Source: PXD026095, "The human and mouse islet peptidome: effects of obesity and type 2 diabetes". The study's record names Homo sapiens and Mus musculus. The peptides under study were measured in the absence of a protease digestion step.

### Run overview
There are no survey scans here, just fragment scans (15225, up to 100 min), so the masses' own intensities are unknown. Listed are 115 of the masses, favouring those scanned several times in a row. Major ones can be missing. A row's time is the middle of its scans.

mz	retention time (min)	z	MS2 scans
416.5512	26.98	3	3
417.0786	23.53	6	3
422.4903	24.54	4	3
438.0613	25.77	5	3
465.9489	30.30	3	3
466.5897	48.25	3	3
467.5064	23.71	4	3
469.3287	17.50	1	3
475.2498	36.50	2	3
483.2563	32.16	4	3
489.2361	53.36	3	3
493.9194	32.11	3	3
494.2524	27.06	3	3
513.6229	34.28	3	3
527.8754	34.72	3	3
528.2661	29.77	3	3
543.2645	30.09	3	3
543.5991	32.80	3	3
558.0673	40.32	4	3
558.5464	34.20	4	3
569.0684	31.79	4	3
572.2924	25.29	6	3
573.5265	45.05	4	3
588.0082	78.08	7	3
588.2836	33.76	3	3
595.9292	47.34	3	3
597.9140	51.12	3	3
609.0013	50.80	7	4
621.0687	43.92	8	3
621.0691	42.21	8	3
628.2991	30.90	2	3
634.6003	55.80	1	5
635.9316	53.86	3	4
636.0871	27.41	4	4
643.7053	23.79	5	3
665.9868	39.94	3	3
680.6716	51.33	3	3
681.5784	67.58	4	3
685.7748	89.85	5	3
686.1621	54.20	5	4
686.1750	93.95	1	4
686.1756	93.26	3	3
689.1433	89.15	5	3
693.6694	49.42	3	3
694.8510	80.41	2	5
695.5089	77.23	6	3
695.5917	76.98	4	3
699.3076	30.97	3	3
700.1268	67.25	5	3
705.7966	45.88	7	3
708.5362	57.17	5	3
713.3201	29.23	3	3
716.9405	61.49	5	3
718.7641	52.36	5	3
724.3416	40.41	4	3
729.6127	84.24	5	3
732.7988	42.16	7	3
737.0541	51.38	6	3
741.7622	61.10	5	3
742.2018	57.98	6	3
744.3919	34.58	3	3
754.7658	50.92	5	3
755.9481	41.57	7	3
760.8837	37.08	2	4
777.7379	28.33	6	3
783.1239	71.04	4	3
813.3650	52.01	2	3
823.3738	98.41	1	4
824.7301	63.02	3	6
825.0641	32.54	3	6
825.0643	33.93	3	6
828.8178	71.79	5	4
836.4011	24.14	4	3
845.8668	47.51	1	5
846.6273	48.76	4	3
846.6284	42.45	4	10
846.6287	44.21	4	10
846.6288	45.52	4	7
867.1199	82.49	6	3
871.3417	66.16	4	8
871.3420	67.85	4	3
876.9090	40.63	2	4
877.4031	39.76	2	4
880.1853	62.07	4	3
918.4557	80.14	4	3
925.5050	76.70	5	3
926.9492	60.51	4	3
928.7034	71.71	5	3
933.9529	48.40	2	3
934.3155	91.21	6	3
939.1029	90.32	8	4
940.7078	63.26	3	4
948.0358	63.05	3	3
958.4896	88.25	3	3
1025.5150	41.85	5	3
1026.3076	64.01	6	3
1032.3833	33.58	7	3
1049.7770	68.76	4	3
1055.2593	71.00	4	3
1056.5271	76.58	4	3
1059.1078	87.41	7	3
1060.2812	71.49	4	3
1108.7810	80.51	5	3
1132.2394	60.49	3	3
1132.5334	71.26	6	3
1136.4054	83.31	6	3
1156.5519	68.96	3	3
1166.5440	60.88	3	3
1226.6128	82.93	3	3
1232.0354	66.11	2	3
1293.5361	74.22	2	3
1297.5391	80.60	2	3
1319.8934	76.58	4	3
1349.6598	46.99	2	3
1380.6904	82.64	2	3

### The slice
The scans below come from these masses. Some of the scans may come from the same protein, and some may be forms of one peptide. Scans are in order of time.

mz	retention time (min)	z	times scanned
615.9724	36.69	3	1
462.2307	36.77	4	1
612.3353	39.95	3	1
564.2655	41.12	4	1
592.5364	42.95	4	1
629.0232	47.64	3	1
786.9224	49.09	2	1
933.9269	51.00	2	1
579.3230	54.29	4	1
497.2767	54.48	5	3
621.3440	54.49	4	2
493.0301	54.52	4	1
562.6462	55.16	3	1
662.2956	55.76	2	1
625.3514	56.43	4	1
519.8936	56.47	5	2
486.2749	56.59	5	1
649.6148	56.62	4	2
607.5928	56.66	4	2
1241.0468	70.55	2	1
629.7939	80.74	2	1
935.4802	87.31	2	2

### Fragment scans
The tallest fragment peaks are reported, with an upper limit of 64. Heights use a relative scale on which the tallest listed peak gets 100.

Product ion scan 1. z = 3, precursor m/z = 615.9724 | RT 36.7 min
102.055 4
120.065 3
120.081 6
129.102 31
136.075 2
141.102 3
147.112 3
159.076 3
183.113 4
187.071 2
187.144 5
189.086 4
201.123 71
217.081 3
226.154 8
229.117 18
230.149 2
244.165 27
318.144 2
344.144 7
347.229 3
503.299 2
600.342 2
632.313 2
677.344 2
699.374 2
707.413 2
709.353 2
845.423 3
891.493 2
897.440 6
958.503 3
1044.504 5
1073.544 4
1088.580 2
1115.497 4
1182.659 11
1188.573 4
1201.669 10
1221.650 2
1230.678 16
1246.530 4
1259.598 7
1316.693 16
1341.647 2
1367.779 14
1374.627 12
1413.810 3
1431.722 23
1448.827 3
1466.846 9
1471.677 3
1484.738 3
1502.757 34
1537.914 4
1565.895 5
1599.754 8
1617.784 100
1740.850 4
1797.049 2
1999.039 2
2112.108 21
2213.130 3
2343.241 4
Interpreted peaks: 147.112 y1 | 244.165 y2 | 503.299 y4 | 1088.580 y9 | 1201.669 y10 | 1316.693 y11 | 1431.722 y12 | 1502.757 y13 | 1617.784 y14 | 229.117 b2 | 344.144 b3 | 1115.497 b10 | 129.102 y1-18 | 226.154 y2-18 | 1484.738 y13-18 | 201.123 a2 | 159.076 int DA-28 | 187.071 int DA | 102.055 imm. E
Ranking:
- DLDADDINSRVEMKPK, probability 99%

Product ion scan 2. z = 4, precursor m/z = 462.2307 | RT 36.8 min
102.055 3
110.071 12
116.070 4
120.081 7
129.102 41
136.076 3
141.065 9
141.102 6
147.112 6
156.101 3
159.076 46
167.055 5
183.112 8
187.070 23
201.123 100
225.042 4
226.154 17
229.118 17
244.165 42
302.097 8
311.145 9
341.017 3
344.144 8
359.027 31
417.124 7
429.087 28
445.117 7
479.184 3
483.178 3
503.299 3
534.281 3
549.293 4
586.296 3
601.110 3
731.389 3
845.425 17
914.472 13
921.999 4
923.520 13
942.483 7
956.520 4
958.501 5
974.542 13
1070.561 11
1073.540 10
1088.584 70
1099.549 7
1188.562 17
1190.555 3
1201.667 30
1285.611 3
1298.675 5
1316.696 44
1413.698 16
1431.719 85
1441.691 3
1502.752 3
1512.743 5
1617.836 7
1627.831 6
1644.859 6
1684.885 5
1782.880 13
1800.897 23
Same neutral mass as scan 1, in a different charge state and at about the same time. Shared peaks include that scan's y1, y2, y4, y9, y10, y11, y12 and y13.
Interpreted peaks: 147.112 y1 | 244.165 y2 | 503.299 y4 | 974.542 y8 | 1088.584 y9 | 1201.667 y10 | 1316.696 y11 | 1431.719 y12 | 1502.752 y13 | 229.118 b2 | 344.144 b3 | 129.102 y1-18 | 226.154 y2-18 | 1298.675 y11-18 | 1413.698 y12-18 | 201.123 a2 | 159.076 int DA-28 | 187.070 int DA | 302.097 int DAD | 417.124 int DADD | 102.055 imm. E
Ranking:
- DLDADDINSRVEMKPK, probability 99%

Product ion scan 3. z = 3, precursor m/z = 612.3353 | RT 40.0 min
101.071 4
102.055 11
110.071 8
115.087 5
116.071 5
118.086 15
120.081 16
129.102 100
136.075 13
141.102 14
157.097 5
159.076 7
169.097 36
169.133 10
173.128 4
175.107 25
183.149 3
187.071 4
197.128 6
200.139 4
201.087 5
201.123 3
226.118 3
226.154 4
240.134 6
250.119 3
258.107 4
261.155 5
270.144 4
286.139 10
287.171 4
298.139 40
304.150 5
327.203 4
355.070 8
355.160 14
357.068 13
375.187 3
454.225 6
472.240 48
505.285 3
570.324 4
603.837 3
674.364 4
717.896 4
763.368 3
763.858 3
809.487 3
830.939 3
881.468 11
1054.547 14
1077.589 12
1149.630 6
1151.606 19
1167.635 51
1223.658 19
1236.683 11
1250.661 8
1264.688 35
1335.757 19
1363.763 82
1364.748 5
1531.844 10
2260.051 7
Interpreted peaks: 118.086 y1 | 175.107 y2 | 304.150 y3 | 375.187 y4 | 472.240 y5 | 159.076 b2 | 287.171 b3 | 1054.547 b11 | 1167.635 b12 | 1264.688 b13 | 1363.763 b14 | 1531.844 b16 | 157.097 y2-18 | 286.139 y3-18 | 454.225 y5-18 | 270.144 b3-17 | 1149.630 b12-18 | 1335.757 a14 | 240.134 int PAA | 258.107 int AEG | 298.139 int PAE | 327.203 int KPT | 355.160 int PAEG | 102.055 imm. E
Ranking:
- SAKPTKPAASDLPVPAEGV, probability 99%

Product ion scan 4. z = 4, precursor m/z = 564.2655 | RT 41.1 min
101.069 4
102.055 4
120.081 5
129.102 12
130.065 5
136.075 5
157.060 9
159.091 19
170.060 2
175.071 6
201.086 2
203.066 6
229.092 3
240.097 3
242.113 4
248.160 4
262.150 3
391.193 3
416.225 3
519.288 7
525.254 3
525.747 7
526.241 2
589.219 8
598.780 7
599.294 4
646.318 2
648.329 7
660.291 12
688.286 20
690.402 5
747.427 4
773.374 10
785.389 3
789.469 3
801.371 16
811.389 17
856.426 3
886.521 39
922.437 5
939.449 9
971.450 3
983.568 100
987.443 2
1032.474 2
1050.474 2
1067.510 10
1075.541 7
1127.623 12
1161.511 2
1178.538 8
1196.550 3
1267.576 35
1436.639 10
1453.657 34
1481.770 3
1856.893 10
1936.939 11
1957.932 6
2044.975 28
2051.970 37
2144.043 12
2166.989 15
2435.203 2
Interpreted peaks: 262.150 y2 | 391.193 y3 | 519.288 y4 | 648.329 y5 | 811.389 y6 | 939.449 y7 | 1067.510 y8 | 1196.550 y9 | 598.780 y9^2 | 1267.576 y10 | 1453.657 y11 | 1936.939 y15 | 646.318 y15^3 | 2051.970 y16 | 2166.989 y17 | 203.066 b2 | 589.219 b5 | 688.286 b6 | 801.371 b7 | 987.443 b8 | 1050.474 y8-17 | 525.254 y8-18^2 | 525.747 y8-17^2 | 1178.538 y9-18 | 1436.639 y11-17 | 175.071 a2 | 660.291 a6 | 773.374 a7 | 201.086 int AE | 102.055 imm. E | 136.075 imm. Y | 159.091 imm. W
Ranking:
- SDDDRVIWAEQQYEKERS, probability 99%

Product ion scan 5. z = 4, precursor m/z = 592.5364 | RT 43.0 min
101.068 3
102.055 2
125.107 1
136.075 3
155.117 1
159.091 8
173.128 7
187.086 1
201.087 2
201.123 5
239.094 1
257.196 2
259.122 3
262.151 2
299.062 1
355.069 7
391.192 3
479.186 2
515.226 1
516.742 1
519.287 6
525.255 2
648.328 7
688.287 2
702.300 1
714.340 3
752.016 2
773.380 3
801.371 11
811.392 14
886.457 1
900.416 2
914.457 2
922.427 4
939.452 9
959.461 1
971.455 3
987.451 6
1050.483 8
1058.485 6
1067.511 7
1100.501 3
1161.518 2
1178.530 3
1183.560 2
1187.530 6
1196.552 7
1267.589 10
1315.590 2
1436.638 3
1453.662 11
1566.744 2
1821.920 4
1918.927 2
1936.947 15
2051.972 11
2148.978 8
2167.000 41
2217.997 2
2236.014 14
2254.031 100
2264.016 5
Against scan 4, this peptide measures about 113.08 Da heavier. Recurring here: scan 4's y7, y8, y9, y10, y11, y15, y16 and y17. Moved by the same mass: scan 4's b5 to 702.300 (b6 here), b6 to 801.371 (b7 here), b7 to 914.457 (b8 here).
Interpreted peaks: 262.151 y2 | 391.192 y3 | 519.287 y4 | 648.328 y5 | 811.392 y6 | 939.452 y7 | 1067.511 y8 | 1196.552 y9 | 1267.589 y10 | 1453.662 y11 | 1566.744 y12 | 1821.920 y14 | 1936.947 y15 | 2051.972 y16 | 2167.000 y17 | 2254.031 y18 | 752.016 y18^3 | 201.123 b2 | 702.300 b6 | 801.371 b7 | 914.457 b8 | 922.427 y7-17 | 1050.483 y8-17 | 525.255 y8-18^2 | 1178.530 y9-18 | 1436.638 y11-17 | 1918.927 y15-18 | 2148.978 y17-18 | 2236.014 y18-18 | 173.128 a2 | 773.380 a7 | 886.457 a8 | 201.087 int AE | 515.226 int WAEQ | 102.055 imm. E | 136.075 imm. Y | 159.091 imm. W
Ranking:
- LSDDDRVIWAEQQYEKERS, probability 99%

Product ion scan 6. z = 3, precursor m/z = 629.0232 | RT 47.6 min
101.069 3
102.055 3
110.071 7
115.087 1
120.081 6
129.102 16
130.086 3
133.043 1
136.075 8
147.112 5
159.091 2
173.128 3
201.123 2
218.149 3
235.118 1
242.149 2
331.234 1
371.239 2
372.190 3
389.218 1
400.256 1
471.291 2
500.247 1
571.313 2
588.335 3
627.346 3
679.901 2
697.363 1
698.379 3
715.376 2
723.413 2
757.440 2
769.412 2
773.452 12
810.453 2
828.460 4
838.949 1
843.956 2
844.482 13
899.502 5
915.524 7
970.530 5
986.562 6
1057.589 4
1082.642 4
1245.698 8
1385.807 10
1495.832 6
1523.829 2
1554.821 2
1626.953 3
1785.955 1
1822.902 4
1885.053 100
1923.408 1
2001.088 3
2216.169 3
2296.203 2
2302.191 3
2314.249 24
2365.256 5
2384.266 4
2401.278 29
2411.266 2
Interpreted peaks: 147.112 y1 | 218.149 y2 | 331.234 y3 | 588.335 y5 | 773.452 y7 | 844.482 y8 | 915.524 y9 | 986.562 y10 | 1057.589 y11 | 1385.807 y14 | 757.440 y15^2 | 1626.953 y16 | 372.190 b3 | 500.247 b4 | 715.376 b6 | 828.460 b7 | 899.502 b8 | 970.530 b9 | 1554.821 b15 | 129.102 y1-18 | 130.086 y1-17 | 201.123 y2-17 | 571.313 y5-17 | 697.363 b6-18 | 810.453 b7-18 | 769.412 b15-17^2 | 1885.053 parent | 389.218 int FLQ | 400.256 int KSLA | 102.055 imm. E | 120.081 imm. F
Ranking:
- [Gln->pyro-Glu]-QFLQKSLAAAAGKQELAK, probability 99%

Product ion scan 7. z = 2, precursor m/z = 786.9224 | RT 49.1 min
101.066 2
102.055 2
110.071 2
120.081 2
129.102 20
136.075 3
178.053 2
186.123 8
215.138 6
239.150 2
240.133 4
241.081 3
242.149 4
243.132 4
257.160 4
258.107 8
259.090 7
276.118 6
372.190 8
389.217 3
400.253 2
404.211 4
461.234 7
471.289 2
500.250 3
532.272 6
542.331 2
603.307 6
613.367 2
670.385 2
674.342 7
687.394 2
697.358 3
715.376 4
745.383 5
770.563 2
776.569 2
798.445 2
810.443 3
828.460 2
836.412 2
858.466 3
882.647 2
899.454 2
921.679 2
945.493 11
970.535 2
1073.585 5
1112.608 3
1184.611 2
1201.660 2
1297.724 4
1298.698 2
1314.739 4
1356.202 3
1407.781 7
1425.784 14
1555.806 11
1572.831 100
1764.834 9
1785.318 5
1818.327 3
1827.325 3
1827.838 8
Against scan 6, this peptide measures about 312.22 Da lighter. Shared peaks include that scan's b3, b4, b6, b7 and b9. Shifted by that mass: that scan's y5 to 276.118 (y2 here), y7 to 461.234 (y4 here), y8 to 532.272 (y5 here), y9 to 603.307 (y6 here), y10 to 674.342 (y7 here).
Interpreted peaks: 276.118 y2 | 404.211 y3 | 461.234 y4 | 532.272 y5 | 603.307 y6 | 674.342 y7 | 745.383 y8 | 858.466 y9 | 945.493 y10 | 1073.585 y11 | 1201.660 y12 | 1314.739 y13 | 372.190 b3 | 500.250 b4 | 715.376 b6 | 828.460 b7 | 970.535 b9 | 1112.608 b11 | 1297.724 b13 | 1425.784 b14 | 258.107 y2-18 | 259.090 y2-17 | 810.443 b7-18 | 1407.781 b14-18 | 1572.831 parent | 257.160 int AGK | 389.217 int FLQ | 400.253 int KSLA | 102.055 imm. E | 120.081 imm. F
Ranking:
- [Gln->pyro-Glu]-QFLQKSLAAAAGKQE, probability 99%

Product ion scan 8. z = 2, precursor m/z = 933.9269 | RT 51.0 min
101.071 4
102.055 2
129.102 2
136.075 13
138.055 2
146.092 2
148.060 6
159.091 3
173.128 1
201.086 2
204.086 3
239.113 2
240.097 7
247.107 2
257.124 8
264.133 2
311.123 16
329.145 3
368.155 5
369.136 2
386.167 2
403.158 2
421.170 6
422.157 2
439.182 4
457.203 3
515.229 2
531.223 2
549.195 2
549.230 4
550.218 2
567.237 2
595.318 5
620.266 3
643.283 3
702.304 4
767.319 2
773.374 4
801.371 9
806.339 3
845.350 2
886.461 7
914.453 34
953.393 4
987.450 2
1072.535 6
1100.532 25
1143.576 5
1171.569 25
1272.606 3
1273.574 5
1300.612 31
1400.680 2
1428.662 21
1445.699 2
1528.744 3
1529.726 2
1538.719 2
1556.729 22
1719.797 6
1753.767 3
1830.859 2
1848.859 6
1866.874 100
Compared with scan 5, the neutral mass is about 500.28 Da lighter. The peaks in common include that scan's b6, b7 and b8. Shifted by that mass: that scan's y6 to 311.123 (y2 here), y7 to 439.182 (y3 here), y8 to 567.237 (y4 here), y10 to 767.319 (y6 here), y11 to 953.393 (y7 here).
Interpreted peaks: 148.060 y1 | 311.123 y2 | 439.182 y3 | 567.237 y4 | 767.319 y6 | 953.393 y7 | 1753.767 y14 | 702.304 b6 | 801.371 b7 | 914.453 b8 | 1100.532 b9 | 1171.569 b10 | 1300.612 b11 | 1428.662 b12 | 1556.729 b13 | 1719.797 b14 | 421.170 y3-18 | 422.157 y3-17 | 549.230 y4-18 | 550.218 y4-17 | 1538.719 b13-18 | 173.128 a2 | 773.374 a7 | 886.461 a8 | 1072.535 a9 | 1143.576 a10 | 1400.680 a12 | 1528.744 a13 | 201.086 int AE | 257.124 int QQ | 329.145 int AEQ | 368.155 int EQQ-18 | 386.167 int EQQ | 457.203 int AEQQ | 101.071 imm. Q | 102.055 imm. E | 136.075 imm. Y | 159.091 imm. W
Ranking:
- LSDDDRVIWAEQQYE, probability 99%

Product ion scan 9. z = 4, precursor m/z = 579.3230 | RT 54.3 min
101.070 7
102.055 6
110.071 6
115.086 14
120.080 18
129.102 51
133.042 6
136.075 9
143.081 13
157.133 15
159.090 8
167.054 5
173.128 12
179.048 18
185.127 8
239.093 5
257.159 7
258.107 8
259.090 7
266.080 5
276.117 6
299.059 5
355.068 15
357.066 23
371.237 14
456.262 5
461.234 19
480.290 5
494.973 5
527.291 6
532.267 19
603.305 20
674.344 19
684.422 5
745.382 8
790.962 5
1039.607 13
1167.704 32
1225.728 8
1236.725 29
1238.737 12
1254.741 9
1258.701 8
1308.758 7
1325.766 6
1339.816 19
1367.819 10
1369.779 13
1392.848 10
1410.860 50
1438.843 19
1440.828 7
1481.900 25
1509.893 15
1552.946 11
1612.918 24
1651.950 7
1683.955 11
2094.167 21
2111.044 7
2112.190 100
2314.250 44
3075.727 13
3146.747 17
Compared with scan 7, this peptide measures about 741.43 Da heavier. The peaks in common include that scan's y2, y4, y5, y6, y7 and y8.
Interpreted peaks: 276.117 y2 | 461.234 y4 | 532.267 y5 | 603.305 y6 | 674.344 y7 | 745.382 y8 | 2112.190 y19 | 1369.779 b11 | 258.107 y2-18 | 259.090 y2-17 | 2094.167 y19-18 | 2314.250 parent | 257.159 int AGK | 101.070 imm. Q | 102.055 imm. E | 120.080 imm. F
Ranking:
- SDPRLRQFLQKSLAAAAGKQE, probability 90%

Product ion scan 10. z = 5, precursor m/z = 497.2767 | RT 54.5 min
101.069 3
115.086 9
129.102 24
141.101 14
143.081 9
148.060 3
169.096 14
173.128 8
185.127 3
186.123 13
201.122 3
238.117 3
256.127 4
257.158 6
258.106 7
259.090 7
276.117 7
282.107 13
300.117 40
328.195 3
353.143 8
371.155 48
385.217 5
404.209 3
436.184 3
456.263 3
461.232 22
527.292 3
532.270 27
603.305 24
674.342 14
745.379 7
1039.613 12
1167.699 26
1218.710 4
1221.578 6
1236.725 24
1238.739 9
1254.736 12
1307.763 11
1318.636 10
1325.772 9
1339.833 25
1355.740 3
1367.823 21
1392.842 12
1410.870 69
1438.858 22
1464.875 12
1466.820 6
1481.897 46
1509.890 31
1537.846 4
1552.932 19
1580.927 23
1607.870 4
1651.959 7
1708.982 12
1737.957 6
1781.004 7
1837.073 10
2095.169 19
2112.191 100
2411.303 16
Against scan 9, the neutral mass is about 168.08 Da heavier. The peaks in common include that scan's y2, y4, y5, y6, y7, y8 and y19. Moved by the same mass: scan 9's b11 to 1537.846 (b13 here).
Interpreted peaks: 148.060 y1 | 276.117 y2 | 404.209 y3 | 461.232 y4 | 532.270 y5 | 603.305 y6 | 674.342 y7 | 745.379 y8 | 2112.191 y19 | 2411.303 y22 | 169.096 b2 | 256.127 b3 | 371.155 b4 | 1537.846 b13 | 1737.957 b15 | 258.106 y2-18 | 259.090 y2-17 | 2095.169 y19-17 | 238.117 b3-18 | 353.143 b4-18 | 141.101 a2 | 257.158 int AGK | 282.107 int PSD-18 | 300.117 int PSD | 328.195 int AAGK | 385.217 int AGKQ | 101.069 imm. Q
Ranking:
- APSDPRLRQFLQKSLAAAAGKQE, probability 99%

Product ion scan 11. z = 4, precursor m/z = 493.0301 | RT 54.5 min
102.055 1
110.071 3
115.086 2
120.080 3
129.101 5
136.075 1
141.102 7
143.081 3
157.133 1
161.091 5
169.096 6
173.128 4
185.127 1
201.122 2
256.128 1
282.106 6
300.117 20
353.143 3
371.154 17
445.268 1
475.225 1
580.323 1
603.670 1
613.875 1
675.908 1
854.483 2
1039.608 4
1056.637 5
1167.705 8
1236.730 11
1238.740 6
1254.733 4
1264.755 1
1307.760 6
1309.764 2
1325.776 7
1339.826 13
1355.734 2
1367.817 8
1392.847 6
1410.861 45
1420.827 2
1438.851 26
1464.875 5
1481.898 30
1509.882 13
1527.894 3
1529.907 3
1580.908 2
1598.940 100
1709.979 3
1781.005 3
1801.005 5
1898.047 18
Compared with scan 10, this peptide measures about 513.26 Da lighter. Recurring here: scan 10's b2, b3 and b4. Shifted by that mass: that scan's y7 to 161.091 (y2 here), y19 to 1598.940 (y14 here), y22 to 1898.047 (y17 here).
Interpreted peaks: 161.091 y2 | 1598.940 y14 | 1801.005 y16 | 1898.047 y17 | 169.096 b2 | 256.128 b3 | 371.154 b4 | 603.670 b16^3 | 143.081 y2-18 | 353.143 b4-18 | 141.102 a2 | 282.106 int PSD-18 | 300.117 int PSD | 120.080 imm. F
Ranking:
- APSDPRLRQFLQKSLAAA, probability 90%

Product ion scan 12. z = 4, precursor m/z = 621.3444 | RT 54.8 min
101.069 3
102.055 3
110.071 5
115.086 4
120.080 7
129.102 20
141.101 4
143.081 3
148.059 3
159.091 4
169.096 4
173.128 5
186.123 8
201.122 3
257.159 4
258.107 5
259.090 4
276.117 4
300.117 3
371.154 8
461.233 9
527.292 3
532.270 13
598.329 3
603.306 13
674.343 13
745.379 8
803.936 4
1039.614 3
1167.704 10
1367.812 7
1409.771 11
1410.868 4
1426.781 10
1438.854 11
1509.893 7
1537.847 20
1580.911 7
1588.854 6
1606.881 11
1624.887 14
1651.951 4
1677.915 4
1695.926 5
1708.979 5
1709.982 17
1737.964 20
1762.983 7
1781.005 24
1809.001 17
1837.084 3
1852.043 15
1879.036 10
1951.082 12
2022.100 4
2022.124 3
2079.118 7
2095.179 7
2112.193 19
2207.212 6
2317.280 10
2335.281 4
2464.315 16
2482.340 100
Same neutral mass as scan 10, at another charge and at about the same time. Recurring here: that scan's y1, y2, y4, y5, y6, y7, y8 and y19.
Interpreted peaks: 148.059 y1 | 276.117 y2 | 461.233 y4 | 532.270 y5 | 603.306 y6 | 674.343 y7 | 745.379 y8 | 2112.193 y19 | 169.096 b2 | 371.154 b4 | 1537.847 b13 | 1624.887 b14 | 1737.964 b15 | 1809.001 b16 | 1951.082 b18 | 2022.124 b19 | 2079.118 b20 | 2207.212 b21 | 2335.281 b22 | 258.107 y2-18 | 259.090 y2-17 | 2095.179 y19-17 | 1606.881 b14-18 | 803.936 b14-18^2 | 2317.280 b22-18 | 141.101 a2 | 1709.982 a15 | 1781.005 a16 | 2482.340 parent | 115.086 int AA-28 | 143.081 int AA | 173.128 int SL-28 | 186.123 int GK | 201.122 int SL | 257.159 int QK | 300.117 int PSD | 101.069 imm. Q | 102.055 imm. E | 120.080 imm. F
Ranking:
- APSDPRLRQFLQKSLAAAAGKQE, probability 99%

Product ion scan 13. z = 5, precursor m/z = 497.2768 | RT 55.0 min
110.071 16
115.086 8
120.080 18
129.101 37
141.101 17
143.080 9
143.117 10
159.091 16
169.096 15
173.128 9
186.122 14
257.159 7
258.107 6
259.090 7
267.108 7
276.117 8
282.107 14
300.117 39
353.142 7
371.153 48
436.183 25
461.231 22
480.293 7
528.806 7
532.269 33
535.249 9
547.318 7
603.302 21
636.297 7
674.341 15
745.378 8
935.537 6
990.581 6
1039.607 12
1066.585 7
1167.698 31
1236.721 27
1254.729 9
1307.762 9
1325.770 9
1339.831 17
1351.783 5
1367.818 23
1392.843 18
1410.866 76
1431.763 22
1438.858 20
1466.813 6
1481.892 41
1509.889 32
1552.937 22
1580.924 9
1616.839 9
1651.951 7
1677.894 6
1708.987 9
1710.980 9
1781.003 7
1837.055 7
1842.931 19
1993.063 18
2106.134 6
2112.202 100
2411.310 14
The same precursor as scan 10. Shared peaks include that scan's y2, y4, y5, y6, y7, y8, y19 and y22.
Interpreted peaks: 276.117 y2 | 461.231 y4 | 532.269 y5 | 603.302 y6 | 674.341 y7 | 745.378 y8 | 2112.202 y19 | 2411.310 y22 | 169.096 b2 | 371.153 b4 | 258.107 y2-18 | 259.090 y2-17 | 353.142 b4-18 | 141.101 a2 | 257.159 int AGK | 282.107 int PSD-18 | 300.117 int PSD | 120.080 imm. F
Ranking:
- APSDPRLRQFLQKSLAAAAGKQE, probability 90%

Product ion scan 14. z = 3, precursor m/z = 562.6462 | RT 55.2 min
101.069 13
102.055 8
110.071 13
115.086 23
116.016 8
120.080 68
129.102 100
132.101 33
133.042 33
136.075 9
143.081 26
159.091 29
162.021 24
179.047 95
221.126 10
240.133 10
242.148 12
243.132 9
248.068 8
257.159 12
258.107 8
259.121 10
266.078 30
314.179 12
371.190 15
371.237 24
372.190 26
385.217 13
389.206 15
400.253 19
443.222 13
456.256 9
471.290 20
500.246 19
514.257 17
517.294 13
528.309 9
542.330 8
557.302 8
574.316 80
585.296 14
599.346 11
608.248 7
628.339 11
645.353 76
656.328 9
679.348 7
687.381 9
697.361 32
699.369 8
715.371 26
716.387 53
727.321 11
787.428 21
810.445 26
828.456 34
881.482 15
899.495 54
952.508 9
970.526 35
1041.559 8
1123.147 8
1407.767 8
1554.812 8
Compared with scan 7, the neutral mass is about 113.09 Da heavier. The peaks in common include scan 7's b3, b4, b6, b7 and b9. Moved by the same mass: scan 7's y2 to 389.206 (y3 here), y3 to 517.294 (y4 here), y4 to 574.316 (y5 here), y5 to 645.353 (y6 here), y6 to 716.387 (y7 here).
Interpreted peaks: 132.101 y1 | 389.206 y3 | 517.294 y4 | 574.316 y5 | 645.353 y6 | 716.387 y7 | 787.428 y8 | 372.190 b3 | 500.246 b4 | 628.339 b5 | 715.371 b6 | 828.456 b7 | 899.495 b8 | 970.526 b9 | 1041.559 b10 | 1554.812 b15 | 243.132 y2-18 | 371.190 y3-18 | 314.179 y6-18^2 | 699.369 y7-17 | 385.217 y8-18^2 | 697.361 b6-18 | 810.445 b7-18 | 881.482 b8-18 | 952.508 b9-18 | 1407.767 b14-18 | 687.381 a6 | 115.086 int AA-28 | 143.081 int AA | 242.148 int LQ | 257.159 int QK | 258.107 int QE | 400.253 int KSLA | 443.222 int GKQE | 101.069 imm. Q | 102.055 imm. E | 120.080 imm. F
Ranking:
- [Gln->pyro-Glu]-QFLQKSLAAAAGKQEL, probability 99%

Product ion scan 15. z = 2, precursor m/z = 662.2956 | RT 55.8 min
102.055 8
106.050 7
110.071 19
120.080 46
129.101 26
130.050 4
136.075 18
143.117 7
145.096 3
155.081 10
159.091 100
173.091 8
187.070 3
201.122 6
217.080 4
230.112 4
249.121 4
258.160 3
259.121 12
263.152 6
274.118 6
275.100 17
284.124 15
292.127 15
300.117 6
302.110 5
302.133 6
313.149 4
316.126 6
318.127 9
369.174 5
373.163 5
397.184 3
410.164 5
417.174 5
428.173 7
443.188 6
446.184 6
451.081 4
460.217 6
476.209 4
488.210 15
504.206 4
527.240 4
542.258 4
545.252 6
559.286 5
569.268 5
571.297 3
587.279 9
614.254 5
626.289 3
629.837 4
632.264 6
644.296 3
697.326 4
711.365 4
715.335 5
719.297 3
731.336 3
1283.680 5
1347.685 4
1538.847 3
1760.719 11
Interpreted peaks: 106.050 y1 | 292.127 y2 | 173.091 b2 | 302.133 b3 | 488.210 b4 | 587.279 b5 | 644.296 b6 | 715.335 b7 | 274.118 y2-18 | 719.297 y7-18 | 155.081 b2-18 | 284.124 b3-18 | 569.268 b5-18 | 626.289 b6-18 | 697.326 b7-18 | 145.096 a2 | 460.217 a4 | 559.286 a5 | 230.112 int GAT | 300.117 int TTD-18 | 318.127 int TTD | 417.174 int TEW | 504.206 int TTDW | 102.055 imm. E | 159.091 imm. W
Ranking:
- ATEWVGATTDWS, probability 99%

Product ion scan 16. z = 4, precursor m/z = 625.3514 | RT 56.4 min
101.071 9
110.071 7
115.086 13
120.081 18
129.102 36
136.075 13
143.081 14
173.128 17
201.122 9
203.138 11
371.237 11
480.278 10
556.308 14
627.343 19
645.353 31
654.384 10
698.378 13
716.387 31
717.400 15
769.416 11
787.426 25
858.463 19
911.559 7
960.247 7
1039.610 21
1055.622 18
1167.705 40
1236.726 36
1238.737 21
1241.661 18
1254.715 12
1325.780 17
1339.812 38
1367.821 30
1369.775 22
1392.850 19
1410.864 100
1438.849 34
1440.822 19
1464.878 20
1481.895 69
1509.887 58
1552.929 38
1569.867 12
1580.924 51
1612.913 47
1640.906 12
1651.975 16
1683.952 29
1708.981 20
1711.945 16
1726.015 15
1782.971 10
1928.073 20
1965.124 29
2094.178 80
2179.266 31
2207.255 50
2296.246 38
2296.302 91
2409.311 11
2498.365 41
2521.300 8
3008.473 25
Against scan 9, this peptide measures about 184.11 Da heavier. Recurring here: that scan's b11. Shifted by that mass: that scan's y4 to 645.353 (y6 here), y5 to 716.387 (y7 here), y6 to 787.426 (y8 here), y7 to 858.463 (y9 here), y19 to 2296.302 (y21 here).
Interpreted peaks: 203.138 y2 | 645.353 y6 | 716.387 y7 | 787.426 y8 | 858.463 y9 | 2296.302 y21 | 1241.661 b10 | 1369.775 b11 | 1569.867 b13 | 1640.906 b14 | 1711.945 b15 | 1782.971 b16 | 2296.246 b21 | 2409.311 b22 | 627.343 y6-18 | 698.378 y7-18 | 769.416 y8-18 | 556.308 y12-18^2 | 1612.913 a14 | 1683.952 a15 | 2498.365 parent | 101.071 imm. Q | 120.081 imm. F
Ranking:
- SDPRLRQFLQKSLAAAAGKQELA, probability 90%

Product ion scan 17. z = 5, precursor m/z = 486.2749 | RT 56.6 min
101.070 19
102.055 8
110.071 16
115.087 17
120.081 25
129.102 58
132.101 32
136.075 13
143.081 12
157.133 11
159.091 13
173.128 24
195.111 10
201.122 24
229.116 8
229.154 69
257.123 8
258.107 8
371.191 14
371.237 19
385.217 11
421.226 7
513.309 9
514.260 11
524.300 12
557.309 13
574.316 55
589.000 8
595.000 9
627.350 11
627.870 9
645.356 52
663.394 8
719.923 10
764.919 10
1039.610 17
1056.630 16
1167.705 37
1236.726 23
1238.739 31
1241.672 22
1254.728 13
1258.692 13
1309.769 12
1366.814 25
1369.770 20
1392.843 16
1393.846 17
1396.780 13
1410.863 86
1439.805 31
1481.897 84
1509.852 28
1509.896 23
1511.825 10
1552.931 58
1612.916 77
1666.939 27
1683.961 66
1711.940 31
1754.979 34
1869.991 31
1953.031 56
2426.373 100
Relative to scan 16, this peptide measures about 71.04 Da lighter. Shared peaks include that scan's b10, b11 and b15. Moved by the same mass: scan 16's y2 to 132.101 (y1 here), y6 to 574.316 (y5 here), y7 to 645.356 (y6 here).
Interpreted peaks: 132.101 y1 | 574.316 y5 | 645.356 y6 | 557.309 b9^2 | 1241.672 b10 | 1369.770 b11 | 1711.940 b15 | 595.000 b16^3 | 371.191 y3-18 | 627.350 y6-18 | 385.217 y8-18^2 | 421.226 y9-17^2 | 1683.961 a15 | 101.070 imm. Q | 102.055 imm. E | 120.081 imm. F
Ranking:
- SDPRLRQFLQKSLAAAAGKQEL, probability 90%

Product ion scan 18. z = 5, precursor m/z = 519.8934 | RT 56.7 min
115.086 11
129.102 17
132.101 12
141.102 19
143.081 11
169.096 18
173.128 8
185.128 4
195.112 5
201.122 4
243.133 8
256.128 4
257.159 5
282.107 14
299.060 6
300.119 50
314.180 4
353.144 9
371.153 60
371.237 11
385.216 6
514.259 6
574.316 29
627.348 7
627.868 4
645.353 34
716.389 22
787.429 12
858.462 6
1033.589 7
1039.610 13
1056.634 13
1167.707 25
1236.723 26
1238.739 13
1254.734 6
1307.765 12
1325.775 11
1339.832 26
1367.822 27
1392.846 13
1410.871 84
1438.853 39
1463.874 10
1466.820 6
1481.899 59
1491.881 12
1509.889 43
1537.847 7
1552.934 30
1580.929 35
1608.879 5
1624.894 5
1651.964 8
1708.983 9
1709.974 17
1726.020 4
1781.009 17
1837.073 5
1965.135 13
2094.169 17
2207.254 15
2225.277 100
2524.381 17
Against scan 12, this peptide measures about 113.08 Da heavier. Shared peaks include scan 12's b2, b4, b13 and b14. Moved by the same mass: that scan's y4 to 574.316 (y5 here), y5 to 645.353 (y6 here), y6 to 716.389 (y7 here), y7 to 787.429 (y8 here), y8 to 858.462 (y9 here).
Interpreted peaks: 132.101 y1 | 574.316 y5 | 645.353 y6 | 716.389 y7 | 787.429 y8 | 858.462 y9 | 2225.277 y20 | 2524.381 y23 | 169.096 b2 | 256.128 b3 | 371.153 b4 | 1537.847 b13 | 1624.894 b14 | 627.348 b17^3 | 243.133 y2-18 | 385.216 y8-18^2 | 353.144 b4-18 | 141.102 a2 | 257.159 int AGK | 282.107 int PSD-18 | 300.119 int PSD | 314.180 int GKQ
Ranking:
- APSDPRLRQFLQKSLAAAAGKQEL, probability 99%

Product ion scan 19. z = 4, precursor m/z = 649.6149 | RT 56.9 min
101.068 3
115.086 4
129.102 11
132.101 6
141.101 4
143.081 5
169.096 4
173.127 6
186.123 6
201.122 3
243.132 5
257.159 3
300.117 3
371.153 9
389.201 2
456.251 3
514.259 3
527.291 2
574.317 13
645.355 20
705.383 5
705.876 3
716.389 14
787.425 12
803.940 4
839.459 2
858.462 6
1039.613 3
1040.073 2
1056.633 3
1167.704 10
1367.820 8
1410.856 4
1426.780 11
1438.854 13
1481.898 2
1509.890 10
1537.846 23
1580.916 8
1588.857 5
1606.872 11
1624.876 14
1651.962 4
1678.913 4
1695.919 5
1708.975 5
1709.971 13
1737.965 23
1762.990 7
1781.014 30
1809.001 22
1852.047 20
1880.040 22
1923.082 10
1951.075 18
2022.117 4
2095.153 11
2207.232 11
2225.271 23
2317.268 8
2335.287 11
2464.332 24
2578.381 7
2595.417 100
Same neutral mass as scan 18, at another charge and at about the same time. The peaks in common include that scan's b14, y1, y5, y6, y7, y8, y9 and y20.
Interpreted peaks: 132.101 y1 | 389.201 y3 | 574.317 y5 | 645.355 y6 | 716.389 y7 | 787.425 y8 | 858.462 y9 | 2225.271 y20 | 169.096 b2 | 371.153 b4 | 705.383 b12^2 | 1537.846 b13 | 1624.876 b14 | 1737.965 b15 | 1809.001 b16 | 1880.040 b17 | 1951.075 b18 | 2022.117 b19 | 1040.073 b20^2 | 2207.232 b21 | 2335.287 b22 | 2464.332 b23 | 243.132 y2-18 | 1606.872 b14-18 | 803.940 b14-18^2 | 2317.268 b22-18 | 141.101 a2 | 1709.971 a15 | 1781.014 a16 | 1852.047 a17 | 1923.082 a18 | 2595.417 parent | 115.086 int AA-28 | 143.081 int AA | 173.127 int SL-28 | 186.123 int GK | 201.122 int SL | 257.159 int QK | 300.117 int PSD
Ranking:
- APSDPRLRQFLQKSLAAAAGKQEL, probability 99%

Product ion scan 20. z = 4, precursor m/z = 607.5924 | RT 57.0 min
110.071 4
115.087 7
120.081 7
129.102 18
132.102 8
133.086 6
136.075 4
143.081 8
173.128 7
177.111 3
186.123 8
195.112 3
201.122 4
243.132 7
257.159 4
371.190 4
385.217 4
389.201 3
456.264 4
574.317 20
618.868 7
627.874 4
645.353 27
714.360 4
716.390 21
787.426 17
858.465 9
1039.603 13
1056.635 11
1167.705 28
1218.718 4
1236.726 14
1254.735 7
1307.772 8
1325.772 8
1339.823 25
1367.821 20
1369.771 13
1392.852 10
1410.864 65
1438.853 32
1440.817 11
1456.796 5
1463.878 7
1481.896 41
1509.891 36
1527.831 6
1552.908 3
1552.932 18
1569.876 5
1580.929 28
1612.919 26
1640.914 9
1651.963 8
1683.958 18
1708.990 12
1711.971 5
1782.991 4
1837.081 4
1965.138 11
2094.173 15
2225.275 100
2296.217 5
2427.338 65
The same neutral mass as scan 17, at another charge and at about the same time. Recurring here: scan 17's b11, y1, y5 and y6.
Interpreted peaks: 132.102 y1 | 389.201 y3 | 574.317 y5 | 645.353 y6 | 716.390 y7 | 787.426 y8 | 858.465 y9 | 2225.275 y20 | 1369.771 b11 | 1456.796 b12 | 1569.876 b13 | 1640.914 b14 | 1782.991 b16 | 243.132 y2-18 | 371.190 y3-18 | 1612.919 a14 | 2427.338 parent | 257.159 int AGK | 385.217 int AGKQ | 120.081 imm. F
Ranking:
- SDPRLRQFLQKSLAAAAGKQEL, probability 90%

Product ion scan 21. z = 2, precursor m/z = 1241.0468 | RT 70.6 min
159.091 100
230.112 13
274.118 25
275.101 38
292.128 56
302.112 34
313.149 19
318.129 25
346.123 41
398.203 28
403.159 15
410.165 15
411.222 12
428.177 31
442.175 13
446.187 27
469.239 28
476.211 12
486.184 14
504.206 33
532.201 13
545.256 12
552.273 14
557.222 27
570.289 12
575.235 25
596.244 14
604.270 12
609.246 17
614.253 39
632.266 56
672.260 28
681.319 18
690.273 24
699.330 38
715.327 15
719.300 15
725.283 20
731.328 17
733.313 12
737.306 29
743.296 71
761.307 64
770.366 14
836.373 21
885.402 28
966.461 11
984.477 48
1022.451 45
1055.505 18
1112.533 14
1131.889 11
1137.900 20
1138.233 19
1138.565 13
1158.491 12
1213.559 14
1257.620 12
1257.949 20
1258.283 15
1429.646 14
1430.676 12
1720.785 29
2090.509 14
Interpreted peaks: 292.128 y2 | 609.246 y5 | 737.306 y7 | 836.373 y8 | 1022.451 y9 | 1720.785 y16 | 346.123 b3 | 532.201 b4 | 690.273 b6 | 761.307 b7 | 1158.491 b11 | 274.118 y2-18 | 719.300 y7-18 | 672.260 b6-18 | 743.296 b7-18 | 318.129 a3 | 504.206 a4 | 733.313 a7 | 230.112 int SAA | 398.203 int PTAQ | 403.159 int TDW | 469.239 int PTAQA | 570.289 int PTAQAT | 159.091 imm. W
Ranking:
- TEDWSAAPTAQATEWVGATTDWS, probability 90%

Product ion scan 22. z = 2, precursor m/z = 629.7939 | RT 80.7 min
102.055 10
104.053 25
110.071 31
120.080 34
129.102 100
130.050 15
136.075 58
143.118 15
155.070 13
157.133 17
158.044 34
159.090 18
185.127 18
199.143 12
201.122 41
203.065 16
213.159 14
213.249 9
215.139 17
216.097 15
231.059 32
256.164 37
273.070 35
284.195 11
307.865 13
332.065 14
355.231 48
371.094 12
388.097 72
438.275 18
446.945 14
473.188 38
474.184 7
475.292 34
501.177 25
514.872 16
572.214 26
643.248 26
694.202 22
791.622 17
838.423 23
Interpreted peaks: 158.044 b1 | 273.070 b2 | 388.097 b3 | 501.177 b4 | 572.214 b5 | 643.248 b6 | 130.050 a1 | 256.164 int IAA | 284.195 int ALV | 355.231 int AALV
Ranking:
- [Acetyl]-DDDIAALVVDNG, probability 80%

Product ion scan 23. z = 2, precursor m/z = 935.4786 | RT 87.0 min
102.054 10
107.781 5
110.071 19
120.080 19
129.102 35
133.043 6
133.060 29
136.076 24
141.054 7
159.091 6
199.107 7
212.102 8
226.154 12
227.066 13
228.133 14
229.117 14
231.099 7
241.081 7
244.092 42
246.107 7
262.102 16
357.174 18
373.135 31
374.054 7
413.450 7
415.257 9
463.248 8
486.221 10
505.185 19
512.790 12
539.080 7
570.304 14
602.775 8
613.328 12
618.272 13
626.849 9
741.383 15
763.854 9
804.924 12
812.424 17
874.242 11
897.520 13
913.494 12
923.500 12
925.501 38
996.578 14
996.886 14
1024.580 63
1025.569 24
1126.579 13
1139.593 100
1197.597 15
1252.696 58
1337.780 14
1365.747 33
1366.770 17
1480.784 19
Interpreted peaks: 133.060 y1 | 262.102 y2 | 505.185 y4 | 618.272 y5 | 613.328 b5 | 741.383 b6 | 812.424 b7 | 925.501 b8 | 1024.580 b9 | 512.790 b9^2 | 1139.593 b10 | 570.304 b10^2 | 1252.696 b11 | 626.849 b11^2 | 1365.747 b12 | 804.924 b14^2 | 244.092 y2-18 | 373.135 y3-18 | 996.578 a9 | 1337.780 a12 | 228.133 int LN | 229.117 int DI | 357.174 int LNE | 102.054 imm. E
Ranking:
- DDRLLQALVDILNEEN, probability 99%

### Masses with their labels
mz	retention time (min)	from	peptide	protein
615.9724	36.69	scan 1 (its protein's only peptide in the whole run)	DLDADDINSRVEMKPK	AQP1 (rests on one peptide)
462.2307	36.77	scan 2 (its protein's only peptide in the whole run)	DLDADDINSRVEMKPK	AQP1 (rests on one peptide)
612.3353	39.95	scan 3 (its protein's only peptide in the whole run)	SAKPTKPAASDLPVPAEGV	CALD1 (rests on one peptide)
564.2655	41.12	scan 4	SDDDRVIWAEQQYEKERS	PCSK1
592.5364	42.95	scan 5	LSDDDRVIWAEQQYEKERS	PCSK1
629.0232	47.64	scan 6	[Gln->pyro-Glu]-QFLQKSLAAAAGKQELAK	SST
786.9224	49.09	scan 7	[Gln->pyro-Glu]-QFLQKSLAAAAGKQE	SST
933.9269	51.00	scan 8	LSDDDRVIWAEQQYE	PCSK1
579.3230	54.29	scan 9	SDPRLRQFLQKSLAAAAGKQE	SST
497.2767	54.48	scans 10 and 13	APSDPRLRQFLQKSLAAAAGKQE	SST
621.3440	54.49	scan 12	APSDPRLRQFLQKSLAAAAGKQE	SST
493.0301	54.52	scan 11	APSDPRLRQFLQKSLAAA	SST
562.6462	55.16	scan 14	[Gln->pyro-Glu]-QFLQKSLAAAAGKQEL	SST
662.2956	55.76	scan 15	ATEWVGATTDWS	RPSA2 (or a close relative)
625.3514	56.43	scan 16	SDPRLRQFLQKSLAAAAGKQELA	SST
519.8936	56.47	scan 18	APSDPRLRQFLQKSLAAAAGKQEL	SST
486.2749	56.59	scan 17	SDPRLRQFLQKSLAAAAGKQEL	SST
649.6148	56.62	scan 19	APSDPRLRQFLQKSLAAAAGKQEL	SST
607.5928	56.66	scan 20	SDPRLRQFLQKSLAAAAGKQEL	SST
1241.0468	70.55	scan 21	TEDWSAAPTAQATEWVGATTDWS	RPSA2 (or a close relative)
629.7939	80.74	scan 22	[Acetyl]-DDDIAALVVDNG (uncertain)	ACTB, if the peptide is right
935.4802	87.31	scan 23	DDRLLQALVDILNEEN	PCSK1

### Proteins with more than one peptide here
- Scans 4, 5, 8 and 23: 4 peptides of Neuroendocrine convertase 1 (PCSK1, P29120, Homo sapiens). These scans cover residues 90-108 and 738-753 of its 753 residues.
- Scans 6, 7, 9, 10, 11, 12, 13, 14, 16, 17, 18, 19 and 20: 9 peptides of Somatostatin (SST, P61278, Homo sapiens). These scans cover residues 25-50 of its 116 residues.
- Scans 15 and 21: 2 peptides of Small ribosomal subunit protein uS2B (RPSA2, A0A8I5KQE6, Homo sapiens). These scans cover residues 273-295 of its 295 residues. Each could also come from a close relative.